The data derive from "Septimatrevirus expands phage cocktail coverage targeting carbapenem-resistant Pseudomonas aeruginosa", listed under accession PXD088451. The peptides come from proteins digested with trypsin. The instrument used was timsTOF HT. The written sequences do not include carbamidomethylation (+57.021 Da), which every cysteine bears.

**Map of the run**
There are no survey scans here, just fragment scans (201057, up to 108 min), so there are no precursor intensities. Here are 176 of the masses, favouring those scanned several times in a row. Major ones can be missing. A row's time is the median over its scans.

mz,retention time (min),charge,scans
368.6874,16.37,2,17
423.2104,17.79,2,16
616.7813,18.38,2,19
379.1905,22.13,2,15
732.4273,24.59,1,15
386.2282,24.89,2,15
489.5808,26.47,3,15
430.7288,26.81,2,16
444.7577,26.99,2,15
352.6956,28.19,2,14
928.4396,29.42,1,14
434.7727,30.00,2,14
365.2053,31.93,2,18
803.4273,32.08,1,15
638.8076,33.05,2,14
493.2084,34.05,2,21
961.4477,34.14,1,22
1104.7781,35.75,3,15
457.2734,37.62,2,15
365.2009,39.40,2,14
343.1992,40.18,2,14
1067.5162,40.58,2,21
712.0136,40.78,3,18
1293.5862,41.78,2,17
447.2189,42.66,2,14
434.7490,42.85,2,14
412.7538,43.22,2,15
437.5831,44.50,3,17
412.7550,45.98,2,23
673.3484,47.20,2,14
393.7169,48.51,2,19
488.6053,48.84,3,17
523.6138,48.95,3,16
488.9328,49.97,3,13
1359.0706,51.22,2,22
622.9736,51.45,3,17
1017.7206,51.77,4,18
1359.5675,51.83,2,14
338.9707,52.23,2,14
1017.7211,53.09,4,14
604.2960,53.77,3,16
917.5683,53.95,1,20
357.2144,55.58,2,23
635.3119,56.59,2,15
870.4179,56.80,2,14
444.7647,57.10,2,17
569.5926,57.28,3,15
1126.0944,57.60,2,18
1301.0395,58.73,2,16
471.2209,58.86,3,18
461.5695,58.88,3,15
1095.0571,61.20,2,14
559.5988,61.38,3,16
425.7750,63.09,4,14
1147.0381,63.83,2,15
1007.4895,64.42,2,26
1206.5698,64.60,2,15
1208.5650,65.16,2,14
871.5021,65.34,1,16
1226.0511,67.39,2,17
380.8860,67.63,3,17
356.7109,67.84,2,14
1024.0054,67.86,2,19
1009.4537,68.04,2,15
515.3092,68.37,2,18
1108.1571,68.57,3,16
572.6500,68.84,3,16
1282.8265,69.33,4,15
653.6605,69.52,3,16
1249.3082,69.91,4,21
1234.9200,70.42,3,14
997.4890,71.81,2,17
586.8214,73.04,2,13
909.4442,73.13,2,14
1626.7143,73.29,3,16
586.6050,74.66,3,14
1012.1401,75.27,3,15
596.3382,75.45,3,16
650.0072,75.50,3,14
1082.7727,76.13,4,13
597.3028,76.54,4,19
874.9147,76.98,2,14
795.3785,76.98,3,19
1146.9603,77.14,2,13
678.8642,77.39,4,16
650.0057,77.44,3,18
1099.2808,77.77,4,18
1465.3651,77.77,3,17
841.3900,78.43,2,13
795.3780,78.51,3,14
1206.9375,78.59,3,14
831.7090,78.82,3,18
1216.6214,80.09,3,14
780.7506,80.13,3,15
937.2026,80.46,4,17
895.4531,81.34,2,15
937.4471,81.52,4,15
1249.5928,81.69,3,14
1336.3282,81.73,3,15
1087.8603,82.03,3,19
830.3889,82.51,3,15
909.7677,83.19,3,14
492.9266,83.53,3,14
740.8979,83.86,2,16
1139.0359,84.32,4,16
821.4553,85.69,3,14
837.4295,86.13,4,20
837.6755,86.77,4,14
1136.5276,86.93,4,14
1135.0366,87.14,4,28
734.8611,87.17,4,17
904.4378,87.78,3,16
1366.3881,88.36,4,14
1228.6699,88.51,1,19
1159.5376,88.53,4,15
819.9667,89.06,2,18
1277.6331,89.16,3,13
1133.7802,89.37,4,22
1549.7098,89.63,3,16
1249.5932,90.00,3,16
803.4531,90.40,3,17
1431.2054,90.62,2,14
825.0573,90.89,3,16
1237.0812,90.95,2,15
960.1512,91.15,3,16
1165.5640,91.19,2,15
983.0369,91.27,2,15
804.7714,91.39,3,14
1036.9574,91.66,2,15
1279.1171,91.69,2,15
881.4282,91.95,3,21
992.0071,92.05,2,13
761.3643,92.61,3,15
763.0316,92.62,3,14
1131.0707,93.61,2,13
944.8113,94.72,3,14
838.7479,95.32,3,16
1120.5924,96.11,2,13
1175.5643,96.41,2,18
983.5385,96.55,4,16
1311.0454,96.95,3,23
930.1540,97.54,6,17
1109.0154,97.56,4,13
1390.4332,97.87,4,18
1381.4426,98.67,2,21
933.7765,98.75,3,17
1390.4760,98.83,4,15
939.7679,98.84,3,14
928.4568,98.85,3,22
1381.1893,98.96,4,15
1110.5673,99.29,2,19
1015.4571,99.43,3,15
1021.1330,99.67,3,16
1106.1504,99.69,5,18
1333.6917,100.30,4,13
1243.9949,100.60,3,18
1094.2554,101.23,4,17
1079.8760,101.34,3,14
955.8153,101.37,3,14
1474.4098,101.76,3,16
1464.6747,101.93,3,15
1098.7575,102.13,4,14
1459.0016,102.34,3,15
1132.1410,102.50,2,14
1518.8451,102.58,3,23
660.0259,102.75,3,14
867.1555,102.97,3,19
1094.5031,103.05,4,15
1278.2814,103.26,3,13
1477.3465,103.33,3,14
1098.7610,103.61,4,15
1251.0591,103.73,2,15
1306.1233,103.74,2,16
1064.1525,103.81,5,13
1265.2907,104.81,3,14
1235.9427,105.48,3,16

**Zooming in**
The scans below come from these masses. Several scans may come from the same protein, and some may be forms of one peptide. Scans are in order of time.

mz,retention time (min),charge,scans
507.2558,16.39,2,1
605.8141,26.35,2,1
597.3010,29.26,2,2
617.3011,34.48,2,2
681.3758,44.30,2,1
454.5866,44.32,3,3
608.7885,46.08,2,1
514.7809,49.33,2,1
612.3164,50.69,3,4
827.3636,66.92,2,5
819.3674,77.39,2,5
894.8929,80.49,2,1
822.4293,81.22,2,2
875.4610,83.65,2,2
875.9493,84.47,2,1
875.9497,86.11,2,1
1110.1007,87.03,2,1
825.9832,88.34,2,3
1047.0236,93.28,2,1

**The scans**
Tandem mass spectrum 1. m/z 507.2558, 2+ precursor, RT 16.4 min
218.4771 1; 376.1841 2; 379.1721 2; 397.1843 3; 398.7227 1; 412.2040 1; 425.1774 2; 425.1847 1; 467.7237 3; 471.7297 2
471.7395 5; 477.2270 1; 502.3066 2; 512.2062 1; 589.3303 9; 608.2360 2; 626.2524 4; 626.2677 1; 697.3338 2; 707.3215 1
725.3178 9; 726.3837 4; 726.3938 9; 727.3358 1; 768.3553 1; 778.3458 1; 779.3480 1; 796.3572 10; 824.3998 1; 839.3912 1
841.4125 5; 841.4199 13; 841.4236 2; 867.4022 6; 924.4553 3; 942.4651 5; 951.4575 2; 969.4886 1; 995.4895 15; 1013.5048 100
Possible peptides:
#1 ATDHSNVAAK (near certain)
Fragment annotation:
218.4771 1 (?); 376.1841 2 (?); 379.1721 2 (?); 397.1843 3 (a4); 398.7227 1 (?); 412.2040 1 (y8-H2O^2+); 425.1774 2 (b4); 425.1847 1 (?); 467.7237 3 (?); 471.7297 2 (?)
471.7395 5 (y9^2+); 477.2270 1 (?); 502.3066 2 (y5); 512.2062 1 (b5); 589.3303 9 (y6); 608.2360 2 (b6-H2O); 626.2524 4 (b6); 626.2677 1 (?); 697.3338 2 (?); 707.3215 1 (b7-H2O)
725.3178 9 (b7); 726.3837 4 (?); 726.3938 9 (y7); 727.3358 1 (?); 768.3553 1 (?); 778.3458 1 (b8-H2O); 779.3480 1 (?); 796.3572 10 (b8); 824.3998 1 (y8-NH3); 839.3912 1 (?)
841.4125 5 (?); 841.4199 13 (y8); 841.4236 2 (?); 867.4022 6 (b9); 924.4553 3 (y9-H2O); 942.4651 5 (y9); 951.4575 2 (?); 969.4886 1 (?); 995.4895 15 (?); 1013.5048 100 (p)

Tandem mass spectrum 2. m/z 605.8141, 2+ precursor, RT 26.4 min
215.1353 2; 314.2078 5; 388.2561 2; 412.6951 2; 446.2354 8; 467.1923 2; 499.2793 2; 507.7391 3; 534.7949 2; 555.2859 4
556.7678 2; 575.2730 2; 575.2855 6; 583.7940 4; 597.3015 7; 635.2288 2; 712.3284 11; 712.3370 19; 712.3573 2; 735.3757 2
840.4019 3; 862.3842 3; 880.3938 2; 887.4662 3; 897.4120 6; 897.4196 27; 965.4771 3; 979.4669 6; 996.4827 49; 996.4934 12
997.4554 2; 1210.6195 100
Possible peptides:
#1 TLVGQHEAEAR (near certain)
Fragment annotation:
215.1353 2 (b2); 314.2078 5 (b3); 388.2561 2 (?); 412.6951 2 (?); 446.2354 8 (y4); 467.1923 2 (?); 499.2793 2 (b5); 507.7391 3 (?); 534.7949 2 (?); 555.2859 4 (y10^2+)
556.7678 2 (?); 575.2730 2 (y5); 575.2855 6 (?); 583.7940 4 (?); 597.3015 7 (p-NH3^2+); 635.2288 2 (?); 712.3284 11 (?); 712.3370 19 (y6); 712.3573 2 (?); 735.3757 2 (?)
840.4019 3 (y7); 862.3842 3 (?); 880.3938 2 (y8-NH3); 887.4662 3 (?); 897.4120 6 (?); 897.4196 27 (y8); 965.4771 3 (b9); 979.4669 6 (y9-NH3); 996.4827 49 (y9); 996.4934 12 (?)
997.4554 2 (?); 1210.6195 100 (p)

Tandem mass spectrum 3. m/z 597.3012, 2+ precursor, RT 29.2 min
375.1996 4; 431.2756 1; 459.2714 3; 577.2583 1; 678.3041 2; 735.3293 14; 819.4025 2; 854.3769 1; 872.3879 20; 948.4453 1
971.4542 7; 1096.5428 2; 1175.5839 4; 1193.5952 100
Possible peptides:
#1 TLVGQ[Ammonia-loss]HEAEAR (long shot)
Fragment annotation:
375.1996 4 (y3); 431.2756 1 (?); 459.2714 3 (?); 577.2583 1 (?); 678.3041 2 (?); 735.3293 14 (?); 819.4025 2 (b8); 854.3769 1 (?); 872.3879 20 (?); 948.4453 1 (b9)
971.4542 7 (?); 1096.5428 2 (?); 1175.5839 4 (?); 1193.5952 100 (p)

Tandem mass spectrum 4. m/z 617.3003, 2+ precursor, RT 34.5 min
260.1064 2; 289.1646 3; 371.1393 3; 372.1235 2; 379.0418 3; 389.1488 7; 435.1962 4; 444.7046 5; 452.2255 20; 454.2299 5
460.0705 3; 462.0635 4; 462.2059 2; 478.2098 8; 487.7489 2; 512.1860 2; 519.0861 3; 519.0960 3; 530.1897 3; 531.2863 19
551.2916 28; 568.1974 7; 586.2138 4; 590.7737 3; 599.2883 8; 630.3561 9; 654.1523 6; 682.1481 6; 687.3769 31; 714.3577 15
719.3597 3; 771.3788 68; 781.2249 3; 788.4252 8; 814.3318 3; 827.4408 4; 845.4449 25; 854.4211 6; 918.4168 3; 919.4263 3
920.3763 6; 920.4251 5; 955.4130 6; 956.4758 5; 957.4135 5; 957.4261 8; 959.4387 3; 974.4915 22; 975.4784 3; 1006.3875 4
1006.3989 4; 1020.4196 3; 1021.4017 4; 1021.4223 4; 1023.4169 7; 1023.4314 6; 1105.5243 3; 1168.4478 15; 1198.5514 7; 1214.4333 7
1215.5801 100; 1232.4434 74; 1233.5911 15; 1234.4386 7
Possible peptides:
#1 QMEGTGVEVQR (near certain)
Fragment annotation:
260.1064 2 (b2); 289.1646 3 (?); 371.1393 3 (b3-H2O); 372.1235 2 (b3-NH3); 379.0418 3 (?); 389.1488 7 (b3); 435.1962 4 (?); 444.7046 5 (?); 452.2255 20 (?); 454.2299 5 (?)
460.0705 3 (?); 462.0635 4 (?); 462.2059 2 (?); 478.2098 8 (?); 487.7489 2 (y9^2+); 512.1860 2 (?); 519.0861 3 (?); 519.0960 3 (?); 530.1897 3 (b5-NH3); 531.2863 19 (y4)
551.2916 28 (?); 568.1974 7 (?); 586.2138 4 (?); 590.7737 3 (?); 599.2883 8 (?); 630.3561 9 (y5); 654.1523 6 (?); 682.1481 6 (?); 687.3769 31 (y6); 714.3577 15 (?)
719.3597 3 (?); 771.3788 68 (?); 781.2249 3 (?); 788.4252 8 (y7); 814.3318 3 (b8-H2O); 827.4408 4 (y8-H2O); 845.4449 25 (y8); 854.4211 6 (?); 918.4168 3 (?); 919.4263 3 (?)
920.3763 6 (?); 920.4251 5 (?); 955.4130 6 (?); 956.4758 5 (y9-H2O); 957.4135 5 (?); 957.4261 8 (?); 959.4387 3 (?); 974.4915 22 (y9); 975.4784 3 (?); 1006.3875 4 (?)
1006.3989 4 (?); 1020.4196 3 (?); 1021.4017 4 (?); 1021.4223 4 (?); 1023.4169 7 (?); 1023.4314 6 (?); 1105.5243 3 (y10); 1168.4478 15 (?); 1198.5514 7 (?); 1214.4333 7 (?)
1215.5801 100 (?); 1232.4434 74 (?); 1233.5911 15 (p); 1234.4386 7 (?)

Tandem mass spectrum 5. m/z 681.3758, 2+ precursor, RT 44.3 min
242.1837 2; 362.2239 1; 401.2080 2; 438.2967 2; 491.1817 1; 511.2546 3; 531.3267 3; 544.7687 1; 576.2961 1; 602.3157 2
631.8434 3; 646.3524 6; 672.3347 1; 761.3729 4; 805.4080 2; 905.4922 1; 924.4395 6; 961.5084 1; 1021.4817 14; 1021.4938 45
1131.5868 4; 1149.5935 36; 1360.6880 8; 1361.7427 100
Possible peptides:
#1 VLKPYDDAATIR (near certain)
Fragment annotation:
242.1837 2 (?); 362.2239 1 (?); 401.2080 2 (?); 438.2967 2 (?); 491.1817 1 (int. PYDD); 511.2546 3 (y9^2+); 531.3267 3 (y5); 544.7687 1 (?); 576.2961 1 (?); 602.3157 2 (?)
631.8434 3 (y11^2+); 646.3524 6 (y6); 672.3347 1 (?); 761.3729 4 (y7); 805.4080 2 (?); 905.4922 1 (?); 924.4395 6 (y8); 961.5084 1 (?); 1021.4817 14 (?); 1021.4938 45 (y9)
1131.5868 4 (y10-H2O); 1149.5935 36 (y10); 1360.6880 8 (?); 1361.7427 100 (p)

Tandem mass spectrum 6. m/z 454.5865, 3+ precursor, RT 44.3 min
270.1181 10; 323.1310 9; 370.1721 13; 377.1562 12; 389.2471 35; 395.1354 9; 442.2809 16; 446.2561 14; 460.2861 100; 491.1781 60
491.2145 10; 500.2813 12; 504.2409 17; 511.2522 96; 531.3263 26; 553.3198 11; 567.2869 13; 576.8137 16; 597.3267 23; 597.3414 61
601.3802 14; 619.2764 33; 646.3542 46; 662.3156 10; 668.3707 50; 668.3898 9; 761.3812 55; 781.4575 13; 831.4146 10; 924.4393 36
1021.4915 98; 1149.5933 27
The same neutral mass as scan 5, at another charge and at about the same time. Recurring here: that scan's y5, y6, y7, y8, y9, y9^2+ and y10.
Possible peptides:
#1 VLKPYDDAATIR (near certain)
Fragment annotation:
270.1181 10 (?); 323.1310 9 (?); 370.1721 13 (?); 377.1562 12 (?); 389.2471 35 (y3); 395.1354 9 (?); 442.2809 16 (y4-H2O); 446.2561 14 (?); 460.2861 100 (y4); 491.1781 60 (int. PYDD)
491.2145 10 (?); 500.2813 12 (?); 504.2409 17 (?); 511.2522 96 (y9^2+); 531.3263 26 (y5); 553.3198 11 (?); 567.2869 13 (?); 576.8137 16 (?); 597.3267 23 (?); 597.3414 61 (?)
601.3802 14 (b5); 619.2764 33 (?); 646.3542 46 (y6); 662.3156 10 (?); 668.3707 50 (?); 668.3898 9 (?); 761.3812 55 (y7); 781.4575 13 (?); 831.4146 10 (b7); 924.4393 36 (y8)
1021.4915 98 (y9); 1149.5933 27 (y10)

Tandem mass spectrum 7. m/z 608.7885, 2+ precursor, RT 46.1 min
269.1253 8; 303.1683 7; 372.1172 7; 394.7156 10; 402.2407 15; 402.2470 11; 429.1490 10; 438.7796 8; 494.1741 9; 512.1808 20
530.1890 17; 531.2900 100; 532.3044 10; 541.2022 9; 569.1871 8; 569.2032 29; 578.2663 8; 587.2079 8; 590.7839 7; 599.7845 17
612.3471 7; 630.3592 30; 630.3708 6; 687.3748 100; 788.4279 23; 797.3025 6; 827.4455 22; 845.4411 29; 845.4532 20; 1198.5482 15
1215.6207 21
Compared with scan 4, the neutral mass is about 17.02 Da lighter. Recurring here: that scan's y4, y5, y6, y7 and y8. Shifted by that mass: that scan's b3 to 372.1172.
Possible peptides:
#1 [Gln->pyro-Glu]-QMEGTGVEVQR (near certain)
Fragment annotation:
269.1253 8 (?); 303.1683 7 (?); 372.1172 7 (b3); 394.7156 10 (y7^2+); 402.2407 15 (?); 402.2470 11 (y3); 429.1490 10 (b4); 438.7796 8 (?); 494.1741 9 (?); 512.1808 20 (b5-H2O)
530.1890 17 (b5); 531.2900 100 (y4); 532.3044 10 (?); 541.2022 9 (?); 569.1871 8 (?); 569.2032 29 (b6-H2O); 578.2663 8 (?); 587.2079 8 (b6); 590.7839 7 (?); 599.7845 17 (p-H2O^2+)
612.3471 7 (y5-H2O); 630.3592 30 (y5); 630.3708 6 (?); 687.3748 100 (y6); 788.4279 23 (y7); 797.3025 6 (b8-H2O); 827.4455 22 (y8-H2O); 845.4411 29 (?); 845.4532 20 (y8); 1198.5482 15 (?)
1215.6207 21 (?)

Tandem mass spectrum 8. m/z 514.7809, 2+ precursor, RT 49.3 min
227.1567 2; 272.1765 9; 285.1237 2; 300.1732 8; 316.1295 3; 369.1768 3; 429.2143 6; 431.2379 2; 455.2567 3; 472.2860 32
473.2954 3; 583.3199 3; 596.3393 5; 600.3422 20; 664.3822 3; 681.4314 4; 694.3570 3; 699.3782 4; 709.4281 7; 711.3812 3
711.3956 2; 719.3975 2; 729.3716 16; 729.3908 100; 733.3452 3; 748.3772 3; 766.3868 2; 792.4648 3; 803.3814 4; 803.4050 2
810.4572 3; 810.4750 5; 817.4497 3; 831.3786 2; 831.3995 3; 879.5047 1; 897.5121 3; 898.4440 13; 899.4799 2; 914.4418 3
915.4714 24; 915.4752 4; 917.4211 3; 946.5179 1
Possible peptides:
#1 IWEQPLSR (near certain)
Fragment annotation:
227.1567 2 (?); 272.1765 9 (a2); 285.1237 2 (?); 300.1732 8 (b2); 316.1295 3 (int. WE); 369.1768 3 (?); 429.2143 6 (b3); 431.2379 2 (?); 455.2567 3 (y4-NH3); 472.2860 32 (y4)
473.2954 3 (?); 583.3199 3 (y5-NH3); 596.3393 5 (?); 600.3422 20 (y5); 664.3822 3 (?); 681.4314 4 (?); 694.3570 3 (?); 699.3782 4 (?); 709.4281 7 (?); 711.3812 3 (y6-H2O)
711.3956 2 (?); 719.3975 2 (?); 729.3716 16 (?); 729.3908 100 (y6); 733.3452 3 (?); 748.3772 3 (?); 766.3868 2 (?); 792.4648 3 (?); 803.3814 4 (?); 803.4050 2 (?)
810.4572 3 (?); 810.4750 5 (?); 817.4497 3 (?); 831.3786 2 (?); 831.3995 3 (?); 879.5047 1 (?); 897.5121 3 (?); 898.4440 13 (y7-NH3); 899.4799 2 (?); 914.4418 3 (?)
915.4714 24 (y7); 915.4752 4 (?); 917.4211 3 (?); 946.5179 1 (?)

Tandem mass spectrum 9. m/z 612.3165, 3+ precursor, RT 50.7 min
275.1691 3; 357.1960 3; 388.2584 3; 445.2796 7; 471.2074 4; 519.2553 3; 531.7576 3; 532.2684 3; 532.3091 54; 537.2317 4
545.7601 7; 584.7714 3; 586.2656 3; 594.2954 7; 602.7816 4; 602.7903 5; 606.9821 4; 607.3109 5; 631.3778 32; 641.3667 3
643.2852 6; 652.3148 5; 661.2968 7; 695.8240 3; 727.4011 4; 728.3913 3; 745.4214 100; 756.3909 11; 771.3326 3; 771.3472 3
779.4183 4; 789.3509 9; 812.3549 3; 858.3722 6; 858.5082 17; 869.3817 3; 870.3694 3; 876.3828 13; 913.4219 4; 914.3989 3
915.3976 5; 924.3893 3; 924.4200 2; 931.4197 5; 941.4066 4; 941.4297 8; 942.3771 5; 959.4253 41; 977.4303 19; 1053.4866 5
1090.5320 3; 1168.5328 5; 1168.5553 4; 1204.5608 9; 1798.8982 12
Possible peptides: no confident match

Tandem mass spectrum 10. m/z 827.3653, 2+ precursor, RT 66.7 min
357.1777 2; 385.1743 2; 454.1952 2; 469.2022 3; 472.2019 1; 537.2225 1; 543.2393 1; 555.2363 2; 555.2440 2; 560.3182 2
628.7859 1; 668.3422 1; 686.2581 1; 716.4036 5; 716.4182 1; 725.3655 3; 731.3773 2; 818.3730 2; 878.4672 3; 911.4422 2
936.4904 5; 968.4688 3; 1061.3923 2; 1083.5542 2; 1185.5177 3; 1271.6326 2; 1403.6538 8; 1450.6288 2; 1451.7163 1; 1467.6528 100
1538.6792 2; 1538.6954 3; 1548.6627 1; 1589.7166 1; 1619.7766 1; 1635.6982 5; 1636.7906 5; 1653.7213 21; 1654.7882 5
Possible peptides:
#1 DAPGGAGCGWGNM[Oxidation]LFK (near certain)
Fragment annotation:
357.1777 2 (?); 385.1743 2 (?); 454.1952 2 (?); 469.2022 3 (b6); 472.2019 1 (?); 537.2225 1 (?); 543.2393 1 (?); 555.2363 2 (?); 555.2440 2 (?); 560.3182 2 (?)
628.7859 1 (y11^2+); 668.3422 1 (y5); 686.2581 1 (b8); 716.4036 5 (?); 716.4182 1 (?); 725.3655 3 (y6); 731.3773 2 (?); 818.3730 2 (?); 878.4672 3 (?); 911.4422 2 (y7)
936.4904 5 (?); 968.4688 3 (y8); 1061.3923 2 (?); 1083.5542 2 (?); 1185.5177 3 (y10); 1271.6326 2 (?); 1403.6538 8 (y14-CH4SO); 1450.6288 2 (y14-NH3); 1451.7163 1 (?); 1467.6528 100 (y14)
1538.6792 2 (?); 1538.6954 3 (y15); 1548.6627 1 (?); 1589.7166 1 (?); 1619.7766 1 (?); 1635.6982 5 (?); 1636.7906 5 (?); 1653.7213 21 (p); 1654.7882 5 (?)

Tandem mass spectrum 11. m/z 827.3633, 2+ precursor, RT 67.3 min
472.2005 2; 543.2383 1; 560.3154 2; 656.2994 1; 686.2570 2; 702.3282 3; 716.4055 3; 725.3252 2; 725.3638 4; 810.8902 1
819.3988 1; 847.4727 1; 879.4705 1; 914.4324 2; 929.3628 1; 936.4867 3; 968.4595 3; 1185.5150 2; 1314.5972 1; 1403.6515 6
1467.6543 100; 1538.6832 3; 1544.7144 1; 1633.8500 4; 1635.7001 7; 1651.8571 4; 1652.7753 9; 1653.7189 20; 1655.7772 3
The same precursor as scan 10. Shared peaks include scan 10's b8, y6, y8, y10, y14 and y15.
Possible peptides:
#1 DAPGGAGCGWGNM[Oxidation]LFK (very likely)
Fragment annotation:
472.2005 2 (?); 543.2383 1 (?); 560.3154 2 (?); 656.2994 1 (?); 686.2570 2 (b8); 702.3282 3 (?); 716.4055 3 (?); 725.3252 2 (?); 725.3638 4 (y6); 810.8902 1 (?)
819.3988 1 (?); 847.4727 1 (?); 879.4705 1 (?); 914.4324 2 (?); 929.3628 1 (b10); 936.4867 3 (?); 968.4595 3 (y8); 1185.5150 2 (y10); 1314.5972 1 (?); 1403.6515 6 (y14-CH4SO)
1467.6543 100 (y14); 1538.6832 3 (y15); 1544.7144 1 (?); 1633.8500 4 (?); 1635.7001 7 (?); 1651.8571 4 (?); 1652.7753 9 (?); 1653.7189 20 (p); 1655.7772 3 (?)

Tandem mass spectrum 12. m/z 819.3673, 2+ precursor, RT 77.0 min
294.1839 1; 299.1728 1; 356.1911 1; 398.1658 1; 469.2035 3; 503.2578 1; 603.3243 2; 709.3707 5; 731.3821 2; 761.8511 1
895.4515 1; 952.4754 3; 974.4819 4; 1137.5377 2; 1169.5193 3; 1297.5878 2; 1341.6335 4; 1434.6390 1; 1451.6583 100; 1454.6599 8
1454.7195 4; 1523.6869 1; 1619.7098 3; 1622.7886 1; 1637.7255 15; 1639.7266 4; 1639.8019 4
Compared with scan 11, the neutral mass is about 15.99 Da lighter. Shifted by that mass: that scan's y6 to 709.3707, y8 to 952.4754, y10 to 1169.5193, y14 to 1451.6583.
Possible peptides:
#1 DAPGGAGCGWGNMLFK (near certain)
Fragment annotation:
294.1839 1 (y2); 299.1728 1 (?); 356.1911 1 (?); 398.1658 1 (b5); 469.2035 3 (b6); 503.2578 1 (?); 603.3243 2 (?); 709.3707 5 (y6); 731.3821 2 (?); 761.8511 1 (y15^2+)
895.4515 1 (y7); 952.4754 3 (y8); 974.4819 4 (?); 1137.5377 2 (?); 1169.5193 3 (y10); 1297.5878 2 (y12); 1341.6335 4 (?); 1434.6390 1 (y14-NH3); 1451.6583 100 (y14); 1454.6599 8 (?)
1454.7195 4 (?); 1523.6869 1 (?); 1619.7098 3 (?); 1622.7886 1 (?); 1637.7255 15 (p); 1639.7266 4 (?); 1639.8019 4 (?)

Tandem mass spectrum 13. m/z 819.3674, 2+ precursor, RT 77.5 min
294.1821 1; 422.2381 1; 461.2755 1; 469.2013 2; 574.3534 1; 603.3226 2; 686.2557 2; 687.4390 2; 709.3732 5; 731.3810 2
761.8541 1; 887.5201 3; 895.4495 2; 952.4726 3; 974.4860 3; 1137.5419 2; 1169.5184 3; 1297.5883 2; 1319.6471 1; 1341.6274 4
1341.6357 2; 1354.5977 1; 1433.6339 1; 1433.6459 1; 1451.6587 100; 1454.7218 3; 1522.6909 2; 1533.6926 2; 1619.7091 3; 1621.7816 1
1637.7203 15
Same precursor as scan 12. The peaks in common include scan 12's y2, y6, y7, y8, y10, y12, y14 and y15^2+.
Possible peptides:
#1 DAPGGAGCGWGNMLFK (near certain)
Fragment annotation:
294.1821 1 (y2); 422.2381 1 (?); 461.2755 1 (?); 469.2013 2 (b6); 574.3534 1 (?); 603.3226 2 (?); 686.2557 2 (b8); 687.4390 2 (?); 709.3732 5 (y6); 731.3810 2 (?)
761.8541 1 (y15^2+); 887.5201 3 (?); 895.4495 2 (y7); 952.4726 3 (y8); 974.4860 3 (?); 1137.5419 2 (?); 1169.5184 3 (y10); 1297.5883 2 (y12); 1319.6471 1 (?); 1341.6274 4 (?)
1341.6357 2 (?); 1354.5977 1 (y13); 1433.6339 1 (?); 1433.6459 1 (?); 1451.6587 100 (y14); 1454.7218 3 (?); 1522.6909 2 (y15); 1533.6926 2 (?); 1619.7091 3 (?); 1621.7816 1 (?)
1637.7203 15 (p)

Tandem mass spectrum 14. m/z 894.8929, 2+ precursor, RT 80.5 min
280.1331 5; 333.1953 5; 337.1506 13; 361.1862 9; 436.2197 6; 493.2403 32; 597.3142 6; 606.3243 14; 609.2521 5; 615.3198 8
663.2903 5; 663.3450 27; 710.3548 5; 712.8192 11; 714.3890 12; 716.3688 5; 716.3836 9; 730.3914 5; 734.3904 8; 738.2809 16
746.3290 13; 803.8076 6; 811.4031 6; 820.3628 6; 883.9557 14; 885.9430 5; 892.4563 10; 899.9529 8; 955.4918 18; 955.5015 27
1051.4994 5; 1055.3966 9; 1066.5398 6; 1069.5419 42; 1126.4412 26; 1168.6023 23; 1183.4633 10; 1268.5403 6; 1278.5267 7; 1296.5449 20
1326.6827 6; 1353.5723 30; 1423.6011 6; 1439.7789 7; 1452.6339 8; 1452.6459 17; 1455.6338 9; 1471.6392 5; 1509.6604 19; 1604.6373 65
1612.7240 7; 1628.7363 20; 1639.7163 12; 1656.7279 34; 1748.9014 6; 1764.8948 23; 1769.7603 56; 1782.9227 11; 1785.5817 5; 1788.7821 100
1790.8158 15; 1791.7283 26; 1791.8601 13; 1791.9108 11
Possible peptides:
#1 DNGHQGEWMAGLGVGFN (near certain)
Fragment annotation:
280.1331 5 (y2); 333.1953 5 (?); 337.1506 13 (y3); 361.1862 9 (int. GVGF); 436.2197 6 (y4); 493.2403 32 (y5); 597.3142 6 (?); 606.3243 14 (y6); 609.2521 5 (?); 615.3198 8 (?)
663.2903 5 (?); 663.3450 27 (y7); 710.3548 5 (?); 712.8192 11 (?); 714.3890 12 (?); 716.3688 5 (?); 716.3836 9 (?); 730.3914 5 (?); 734.3904 8 (y8); 738.2809 16 (b7)
746.3290 13 (b15-H2O^2+); 803.8076 6 (?); 811.4031 6 (?); 820.3628 6 (b16-NH3^2+); 883.9557 14 (?); 885.9430 5 (?); 892.4563 10 (?); 899.9529 8 (?); 955.4918 18 (?); 955.5015 27 (?)
1051.4994 5 (y10); 1055.3966 9 (b9); 1066.5398 6 (?); 1069.5419 42 (?); 1126.4412 26 (b10); 1168.6023 23 (?); 1183.4633 10 (b11); 1268.5403 6 (?); 1278.5267 7 (b12-H2O); 1296.5449 20 (b12)
1326.6827 6 (?); 1353.5723 30 (b13); 1423.6011 6 (?); 1439.7789 7 (?); 1452.6339 8 (b14); 1452.6459 17 (?); 1455.6338 9 (?); 1471.6392 5 (?); 1509.6604 19 (b15); 1604.6373 65 (?)
1612.7240 7 (?); 1628.7363 20 (a16); 1639.7163 12 (b16-NH3); 1656.7279 34 (b16); 1748.9014 6 (?); 1764.8948 23 (?); 1769.7603 56 (?); 1782.9227 11 (?); 1785.5817 5 (?); 1788.7821 100 (p)
1790.8158 15 (?); 1791.7283 26 (?); 1791.8601 13 (?); 1791.9108 11 (?)

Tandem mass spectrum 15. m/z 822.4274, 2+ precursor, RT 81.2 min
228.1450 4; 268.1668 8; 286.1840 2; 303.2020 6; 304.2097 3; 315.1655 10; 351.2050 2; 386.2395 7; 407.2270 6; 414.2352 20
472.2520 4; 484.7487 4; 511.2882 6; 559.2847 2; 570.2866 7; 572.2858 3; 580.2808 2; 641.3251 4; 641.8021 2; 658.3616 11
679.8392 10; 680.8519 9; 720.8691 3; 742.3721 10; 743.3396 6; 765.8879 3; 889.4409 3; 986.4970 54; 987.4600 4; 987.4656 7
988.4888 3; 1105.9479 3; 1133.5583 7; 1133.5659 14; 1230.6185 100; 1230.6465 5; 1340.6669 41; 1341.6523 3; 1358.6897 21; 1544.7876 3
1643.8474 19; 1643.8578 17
Possible peptides:
#1 VSVQPFPFTAYYPK (near certain)
Fragment annotation:
228.1450 4 (?); 268.1668 8 (b3-H2O); 286.1840 2 (?); 303.2020 6 (?); 304.2097 3 (?); 315.1655 10 (int. SVQ); 351.2050 2 (?); 386.2395 7 (a4); 407.2270 6 (y3); 414.2352 20 (b4)
472.2520 4 (int. VQPF); 484.7487 4 (y8-H2O^2+); 511.2882 6 (b5); 559.2847 2 (?); 570.2866 7 (y4); 572.2858 3 (?); 580.2808 2 (?); 641.3251 4 (y5); 641.8021 2 (?); 658.3616 11 (b6)
679.8392 10 (y11^2+); 680.8519 9 (?); 720.8691 3 (y12-NH3^2+); 742.3721 10 (y6); 743.3396 6 (int. PFTAYY); 765.8879 3 (?); 889.4409 3 (y7); 986.4970 54 (y8); 987.4600 4 (?); 987.4656 7 (?)
988.4888 3 (?); 1105.9479 3 (?); 1133.5583 7 (?); 1133.5659 14 (y9); 1230.6185 100 (y10); 1230.6465 5 (?); 1340.6669 41 (y11-H2O); 1341.6523 3 (y11-NH3); 1358.6897 21 (y11); 1544.7876 3 (y13)
1643.8474 19 (p); 1643.8578 17 (?)

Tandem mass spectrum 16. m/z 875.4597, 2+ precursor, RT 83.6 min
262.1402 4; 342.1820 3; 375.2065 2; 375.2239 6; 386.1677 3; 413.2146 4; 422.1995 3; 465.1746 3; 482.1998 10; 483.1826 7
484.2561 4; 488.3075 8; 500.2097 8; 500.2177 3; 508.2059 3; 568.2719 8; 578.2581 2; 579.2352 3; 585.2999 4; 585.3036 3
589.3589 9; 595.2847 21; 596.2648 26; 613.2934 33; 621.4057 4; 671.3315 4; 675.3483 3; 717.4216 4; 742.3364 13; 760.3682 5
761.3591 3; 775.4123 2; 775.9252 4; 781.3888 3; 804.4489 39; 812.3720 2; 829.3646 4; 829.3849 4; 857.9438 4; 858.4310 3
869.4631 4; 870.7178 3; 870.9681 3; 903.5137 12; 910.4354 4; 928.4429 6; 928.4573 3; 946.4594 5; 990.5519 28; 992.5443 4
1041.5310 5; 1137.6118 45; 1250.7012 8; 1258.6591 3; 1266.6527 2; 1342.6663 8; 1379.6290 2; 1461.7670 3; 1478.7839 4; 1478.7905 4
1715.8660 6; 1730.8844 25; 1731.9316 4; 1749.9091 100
Possible peptides:
#1 EAANNIFSVSQTLLDK (near certain)
Fragment annotation:
262.1402 4 (y2); 342.1820 3 (?); 375.2065 2 (?); 375.2239 6 (y3); 386.1677 3 (b4); 413.2146 4 (int. ANNI); 422.1995 3 (?); 465.1746 3 (?); 482.1998 10 (b5-H2O); 483.1826 7 (b5-NH3)
484.2561 4 (?); 488.3075 8 (y4); 500.2097 8 (b5); 500.2177 3 (?); 508.2059 3 (?); 568.2719 8 (?); 578.2581 2 (?); 579.2352 3 (?); 585.2999 4 (a6); 585.3036 3 (?)
589.3589 9 (y5); 595.2847 21 (b6-H2O); 596.2648 26 (b6-NH3); 613.2934 33 (b6); 621.4057 4 (?); 671.3315 4 (?); 675.3483 3 (?); 717.4216 4 (y6); 742.3364 13 (?); 760.3682 5 (b7)
761.3591 3 (?); 775.4123 2 (y14^2+); 775.9252 4 (?); 781.3888 3 (?); 804.4489 39 (y7); 812.3720 2 (?); 829.3646 4 (?); 829.3849 4 (b8-H2O); 857.9438 4 (?); 858.4310 3 (?)
869.4631 4 (?); 870.7178 3 (?); 870.9681 3 (?); 903.5137 12 (y8); 910.4354 4 (?); 928.4429 6 (?); 928.4573 3 (b9-H2O); 946.4594 5 (b9); 990.5519 28 (y9); 992.5443 4 (?)
1041.5310 5 (?); 1137.6118 45 (y10); 1250.7012 8 (y11); 1258.6591 3 (?); 1266.6527 2 (?); 1342.6663 8 (?); 1379.6290 2 (?); 1461.7670 3 (y13-NH3); 1478.7839 4 (y13); 1478.7905 4 (?)
1715.8660 6 (?); 1730.8844 25 (?); 1731.9316 4 (?); 1749.9091 100 (p)

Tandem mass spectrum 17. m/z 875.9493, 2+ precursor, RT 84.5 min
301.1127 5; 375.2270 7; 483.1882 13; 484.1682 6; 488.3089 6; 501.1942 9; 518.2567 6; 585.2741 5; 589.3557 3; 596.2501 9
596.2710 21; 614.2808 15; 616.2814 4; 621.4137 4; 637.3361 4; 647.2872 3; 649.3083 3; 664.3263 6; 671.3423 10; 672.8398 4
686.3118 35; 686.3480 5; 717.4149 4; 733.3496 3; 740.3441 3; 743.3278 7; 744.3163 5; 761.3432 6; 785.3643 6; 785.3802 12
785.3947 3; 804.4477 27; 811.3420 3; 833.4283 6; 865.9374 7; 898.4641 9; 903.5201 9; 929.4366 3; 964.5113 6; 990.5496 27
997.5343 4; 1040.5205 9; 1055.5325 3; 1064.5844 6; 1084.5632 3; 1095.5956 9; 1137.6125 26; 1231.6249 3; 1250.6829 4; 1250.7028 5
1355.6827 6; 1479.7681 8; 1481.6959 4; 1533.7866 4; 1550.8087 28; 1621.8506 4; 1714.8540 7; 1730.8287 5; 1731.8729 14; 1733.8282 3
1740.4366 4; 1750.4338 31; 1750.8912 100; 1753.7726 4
Relative to scan 16, the neutral mass is about 0.98 Da heavier. Shared peaks include that scan's y4, y5, y6, y7, y8, y9, y10 and y11. Moved by the same mass: that scan's b5 to 501.1942, b6 to 614.2808, b7 to 761.3432, y13 to 1479.7681.
Possible peptides:
#1 EAANN[Deamidated]IFSVSQTLLDK (toss-up)
#2 EAAN[Deamidated]NIFSVSQTLLDK (toss-up)
Fragment annotation (top candidate):
301.1127 5 (int. ANN[Deamidated]); 375.2270 7 (y3); 483.1882 13 (b5-H2O); 484.1682 6 (b5-NH3); 488.3089 6 (y4); 501.1942 9 (b5); 518.2567 6 (?); 585.2741 5 (?); 589.3557 3 (y5); 596.2501 9 (?)
596.2710 21 (b6-H2O); 614.2808 15 (b6); 616.2814 4 (?); 621.4137 4 (?); 637.3361 4 (?); 647.2872 3 (?); 649.3083 3 (?); 664.3263 6 (?); 671.3423 10 (?); 672.8398 4 (?)
686.3118 35 (?); 686.3480 5 (?); 717.4149 4 (y6); 733.3496 3 (a7); 740.3441 3 (?); 743.3278 7 (?); 744.3163 5 (b7-NH3); 761.3432 6 (b7); 785.3643 6 (?); 785.3802 12 (?)
785.3947 3 (?); 804.4477 27 (y7); 811.3420 3 (?); 833.4283 6 (?); 865.9374 7 (?); 898.4641 9 (?); 903.5201 9 (y8); 929.4366 3 (b9-H2O); 964.5113 6 (?); 990.5496 27 (y9)
997.5343 4 (?); 1040.5205 9 (?); 1055.5325 3 (?); 1064.5844 6 (?); 1084.5632 3 (?); 1095.5956 9 (?); 1137.6125 26 (y10); 1231.6249 3 (?); 1250.6829 4 (?); 1250.7028 5 (y11)
1355.6827 6 (?); 1479.7681 8 (y13); 1481.6959 4 (?); 1533.7866 4 (y14-NH3); 1550.8087 28 (y14); 1621.8506 4 (y15); 1714.8540 7 (?); 1730.8287 5 (?); 1731.8729 14 (?); 1733.8282 3 (?)
1740.4366 4 (?); 1750.4338 31 (?); 1750.8912 100 (p); 1753.7726 4 (?)

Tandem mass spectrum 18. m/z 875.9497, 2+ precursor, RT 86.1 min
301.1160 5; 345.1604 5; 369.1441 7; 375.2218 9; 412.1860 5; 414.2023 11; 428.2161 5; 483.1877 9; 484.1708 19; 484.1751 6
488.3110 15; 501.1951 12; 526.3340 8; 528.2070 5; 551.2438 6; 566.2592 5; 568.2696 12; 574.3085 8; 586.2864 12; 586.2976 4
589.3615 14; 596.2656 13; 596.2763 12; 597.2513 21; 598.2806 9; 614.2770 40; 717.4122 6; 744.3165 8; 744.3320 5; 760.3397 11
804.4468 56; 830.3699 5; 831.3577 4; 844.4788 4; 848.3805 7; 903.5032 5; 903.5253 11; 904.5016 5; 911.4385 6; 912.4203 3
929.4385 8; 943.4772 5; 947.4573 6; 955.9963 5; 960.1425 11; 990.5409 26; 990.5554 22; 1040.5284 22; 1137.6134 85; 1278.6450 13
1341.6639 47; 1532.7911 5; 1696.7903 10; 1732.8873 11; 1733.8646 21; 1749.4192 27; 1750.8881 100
Compared with scan 16, this peptide measures about 0.98 Da heavier. The peaks in common include scan 16's y3, y4, y5, y6, y7, y8, y9 and y10. Moved by the same mass: scan 16's b5 to 501.1951, b6 to 614.2770, b9 to 947.4573.
Possible peptides:
#1 EAAN[Deamidated]NIFSVSQTLLDK (very likely)
#2 EAANN[Deamidated]IFSVSQTLLDK (long shot)
Fragment annotation (top candidate):
301.1160 5 (int. AN[Deamidated]N); 345.1604 5 (?); 369.1441 7 (b4-H2O); 375.2218 9 (y3); 412.1860 5 (?); 414.2023 11 (int. AN[Deamidated]NI); 428.2161 5 (?); 483.1877 9 (b5-H2O); 484.1708 19 (b5-NH3); 484.1751 6 (?)
488.3110 15 (y4); 501.1951 12 (b5); 526.3340 8 (?); 528.2070 5 (?); 551.2438 6 (?); 566.2592 5 (?); 568.2696 12 (?); 574.3085 8 (?); 586.2864 12 (a6); 586.2976 4 (?)
589.3615 14 (y5); 596.2656 13 (b6-H2O); 596.2763 12 (?); 597.2513 21 (b6-NH3); 598.2806 9 (?); 614.2770 40 (b6); 717.4122 6 (y6); 744.3165 8 (b7-NH3); 744.3320 5 (?); 760.3397 11 (?)
804.4468 56 (y7); 830.3699 5 (b8-H2O); 831.3577 4 (b8-NH3); 844.4788 4 (?); 848.3805 7 (b8); 903.5032 5 (?); 903.5253 11 (y8); 904.5016 5 (?); 911.4385 6 (?); 912.4203 3 (?)
929.4385 8 (b9-H2O); 943.4772 5 (?); 947.4573 6 (b9); 955.9963 5 (?); 960.1425 11 (?); 990.5409 26 (y9); 990.5554 22 (?); 1040.5284 22 (?); 1137.6134 85 (y10); 1278.6450 13 (?)
1341.6639 47 (?); 1532.7911 5 (y14-H2O); 1696.7903 10 (?); 1732.8873 11 (?); 1733.8646 21 (?); 1749.4192 27 (?); 1750.8881 100 (p)

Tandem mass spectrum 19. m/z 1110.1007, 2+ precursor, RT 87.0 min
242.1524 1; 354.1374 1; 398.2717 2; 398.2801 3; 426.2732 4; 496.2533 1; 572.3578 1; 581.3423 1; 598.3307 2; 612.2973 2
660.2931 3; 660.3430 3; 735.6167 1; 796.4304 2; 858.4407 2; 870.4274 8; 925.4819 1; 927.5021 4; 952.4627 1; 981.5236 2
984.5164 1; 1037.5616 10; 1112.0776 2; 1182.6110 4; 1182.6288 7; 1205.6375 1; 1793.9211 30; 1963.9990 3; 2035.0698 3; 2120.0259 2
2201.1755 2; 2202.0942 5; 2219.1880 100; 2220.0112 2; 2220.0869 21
Possible peptides:
#1 ALAGLPGSEQLPASPAVAIWDR (very likely)
Fragment annotation:
242.1524 1 (int. LAG); 354.1374 1 (?); 398.2717 2 (?); 398.2801 3 (?); 426.2732 4 (b5); 496.2533 1 (?); 572.3578 1 (?); 581.3423 1 (?); 598.3307 2 (?); 612.2973 2 (int. PGSEQL)
660.2931 3 (?); 660.3430 3 (y5); 735.6167 1 (?); 796.4304 2 (b9); 858.4407 2 (?); 870.4274 8 (?); 925.4819 1 (?); 927.5021 4 (y8); 952.4627 1 (?); 981.5236 2 (?)
984.5164 1 (?); 1037.5616 10 (b11); 1112.0776 2 (?); 1182.6110 4 (?); 1182.6288 7 (y11); 1205.6375 1 (b13); 1793.9211 30 (y17); 1963.9990 3 (y19); 2035.0698 3 (y20); 2120.0259 2 (?)
2201.1755 2 (?); 2202.0942 5 (?); 2219.1880 100 (p); 2220.0112 2 (?); 2220.0869 21 (?)

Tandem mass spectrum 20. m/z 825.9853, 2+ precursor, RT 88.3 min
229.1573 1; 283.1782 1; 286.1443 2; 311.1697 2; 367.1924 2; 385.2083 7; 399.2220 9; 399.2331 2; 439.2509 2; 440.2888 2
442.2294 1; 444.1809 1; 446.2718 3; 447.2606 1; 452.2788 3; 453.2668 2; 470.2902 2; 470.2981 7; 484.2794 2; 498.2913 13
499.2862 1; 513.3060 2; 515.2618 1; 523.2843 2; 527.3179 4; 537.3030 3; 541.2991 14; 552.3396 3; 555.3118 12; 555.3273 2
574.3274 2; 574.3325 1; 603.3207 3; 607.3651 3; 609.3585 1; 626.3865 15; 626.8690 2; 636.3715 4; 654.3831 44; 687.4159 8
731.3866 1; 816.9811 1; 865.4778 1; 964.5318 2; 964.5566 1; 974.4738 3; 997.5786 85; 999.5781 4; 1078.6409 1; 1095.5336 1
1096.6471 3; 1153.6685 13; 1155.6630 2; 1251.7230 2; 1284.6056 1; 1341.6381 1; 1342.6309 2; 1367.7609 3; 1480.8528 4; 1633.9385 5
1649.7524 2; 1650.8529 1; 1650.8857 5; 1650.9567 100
Possible peptides:
#1 LGLDVGVPNVLQTVAR (near certain)
Fragment annotation:
229.1573 1 (?); 283.1782 1 (?); 286.1443 2 (?); 311.1697 2 (int. VPN); 367.1924 2 (?); 385.2083 7 (int. GLDV); 399.2220 9 (b4); 399.2331 2 (?); 439.2509 2 (?); 440.2888 2 (?)
442.2294 1 (?); 444.1809 1 (?); 446.2718 3 (y4); 447.2606 1 (?); 452.2788 3 (?); 453.2668 2 (?); 470.2902 2 (?); 470.2981 7 (a5); 484.2794 2 (?); 498.2913 13 (b5)
499.2862 1 (y9^2+); 513.3060 2 (?); 515.2618 1 (?); 523.2843 2 (?); 527.3179 4 (a6); 537.3030 3 (b6-H2O); 541.2991 14 (?); 552.3396 3 (?); 555.3118 12 (b6); 555.3273 2 (?)
574.3274 2 (?); 574.3325 1 (y5); 603.3207 3 (?); 607.3651 3 (?); 609.3585 1 (?); 626.3865 15 (a7); 626.8690 2 (y12^2+); 636.3715 4 (b7-H2O); 654.3831 44 (b7); 687.4159 8 (y6)
731.3866 1 (?); 816.9811 1 (p-H2O^2+); 865.4778 1 (b9); 964.5318 2 (?); 964.5566 1 (b10); 974.4738 3 (?); 997.5786 85 (y9); 999.5781 4 (?); 1078.6409 1 (y10-H2O); 1095.5336 1 (?)
1096.6471 3 (y10); 1153.6685 13 (y11); 1155.6630 2 (?); 1251.7230 2 (?); 1284.6056 1 (?); 1341.6381 1 (?); 1342.6309 2 (?); 1367.7609 3 (y13); 1480.8528 4 (y14); 1633.9385 5 (?)
1649.7524 2 (?); 1650.8529 1 (?); 1650.8857 5 (?); 1650.9567 100 (p)

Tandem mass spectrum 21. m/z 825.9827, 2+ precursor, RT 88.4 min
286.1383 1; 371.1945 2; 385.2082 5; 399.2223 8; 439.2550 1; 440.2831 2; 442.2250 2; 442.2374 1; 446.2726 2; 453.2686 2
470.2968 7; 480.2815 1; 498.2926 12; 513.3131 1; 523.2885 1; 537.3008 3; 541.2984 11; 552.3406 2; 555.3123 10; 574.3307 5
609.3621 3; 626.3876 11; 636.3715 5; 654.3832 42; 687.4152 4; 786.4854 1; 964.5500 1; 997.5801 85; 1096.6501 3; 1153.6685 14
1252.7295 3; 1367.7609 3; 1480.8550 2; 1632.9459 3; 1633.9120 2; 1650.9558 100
Same precursor as scan 20 and at about the same time. Recurring here: that scan's y4, y5, y6, y9, y10, y11, y13 and y14.
Possible peptides:
#1 LGLDVGVPNVLQTVAR (near certain)
Fragment annotation:
286.1383 1 (int. GLD); 371.1945 2 (int. DVGV); 385.2082 5 (int. GLDV); 399.2223 8 (b4); 439.2550 1 (?); 440.2831 2 (?); 442.2250 2 (?); 442.2374 1 (?); 446.2726 2 (y4); 453.2686 2 (?)
470.2968 7 (a5); 480.2815 1 (b5-H2O); 498.2926 12 (b5); 513.3131 1 (?); 523.2885 1 (?); 537.3008 3 (b6-H2O); 541.2984 11 (?); 552.3406 2 (?); 555.3123 10 (b6); 574.3307 5 (y5)
609.3621 3 (?); 626.3876 11 (a7); 636.3715 5 (b7-H2O); 654.3832 42 (b7); 687.4152 4 (y6); 786.4854 1 (y7); 964.5500 1 (b10); 997.5801 85 (y9); 1096.6501 3 (y10); 1153.6685 14 (y11)
1252.7295 3 (y12); 1367.7609 3 (y13); 1480.8550 2 (y14); 1632.9459 3 (?); 1633.9120 2 (?); 1650.9558 100 (p)

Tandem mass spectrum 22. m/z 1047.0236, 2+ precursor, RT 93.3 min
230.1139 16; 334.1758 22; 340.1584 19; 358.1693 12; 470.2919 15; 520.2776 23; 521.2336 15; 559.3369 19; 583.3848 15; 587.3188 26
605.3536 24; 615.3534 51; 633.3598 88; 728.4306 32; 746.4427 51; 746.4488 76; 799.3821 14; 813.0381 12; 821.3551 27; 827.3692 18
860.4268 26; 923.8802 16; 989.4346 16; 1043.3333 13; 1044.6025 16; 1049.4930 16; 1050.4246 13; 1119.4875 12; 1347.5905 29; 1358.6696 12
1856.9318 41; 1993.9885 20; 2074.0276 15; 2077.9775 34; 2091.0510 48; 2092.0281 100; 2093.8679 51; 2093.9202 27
Possible peptides:
#1 LYGISVLPTVNDGGWYQPN (very likely)
Fragment annotation:
230.1139 16 (y2); 334.1758 22 (b3); 340.1584 19 (y3-H2O); 358.1693 12 (y3); 470.2919 15 (?); 520.2776 23 (?); 521.2336 15 (y4); 559.3369 19 (?); 583.3848 15 (?); 587.3188 26 (?)
605.3536 24 (?); 615.3534 51 (b6-H2O); 633.3598 88 (b6); 728.4306 32 (b7-H2O); 746.4427 51 (b7); 746.4488 76 (?); 799.3821 14 (?); 813.0381 12 (?); 821.3551 27 (y7); 827.3692 18 (?)
860.4268 26 (?); 923.8802 16 (?); 989.4346 16 (?); 1043.3333 13 (?); 1044.6025 16 (?); 1049.4930 16 (?); 1050.4246 13 (y9); 1119.4875 12 (?); 1347.5905 29 (y12); 1358.6696 12 (?)
1856.9318 41 (?); 1993.9885 20 (?); 2074.0276 15 (?); 2077.9775 34 (?); 2091.0510 48 (?); 2092.0281 100 (?); 2093.8679 51 (?); 2093.9202 27 (?)

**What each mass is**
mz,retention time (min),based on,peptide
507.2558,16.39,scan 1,ATDHSNVAAK
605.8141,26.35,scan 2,TLVGQHEAEAR
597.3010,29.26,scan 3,TLVGQ[Ammonia-loss]HEAEAR (only a guess)
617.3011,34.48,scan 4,QMEGTGVEVQR
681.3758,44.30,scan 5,VLKPYDDAATIR
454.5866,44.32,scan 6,VLKPYDDAATIR
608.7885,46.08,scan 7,[Gln->pyro-Glu]-QMEGTGVEVQR
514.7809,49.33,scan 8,IWEQPLSR
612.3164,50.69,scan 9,unassigned
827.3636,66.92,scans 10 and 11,DAPGGAGCGWGNM[Oxidation]LFK
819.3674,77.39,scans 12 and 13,DAPGGAGCGWGNMLFK
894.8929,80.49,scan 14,DNGHQGEWMAGLGVGFN
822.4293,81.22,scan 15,VSVQPFPFTAYYPK
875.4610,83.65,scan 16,EAANNIFSVSQTLLDK
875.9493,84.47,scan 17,EAANN[Deamidated]IFSVSQTLLDK (site uncertain)
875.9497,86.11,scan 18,EAAN[Deamidated]NIFSVSQTLLDK (site uncertain)
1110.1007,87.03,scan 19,ALAGLPGSEQLPASPAVAIWDR
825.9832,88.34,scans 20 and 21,LGLDVGVPNVLQTVAR
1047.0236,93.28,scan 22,LYGISVLPTVNDGGWYQPN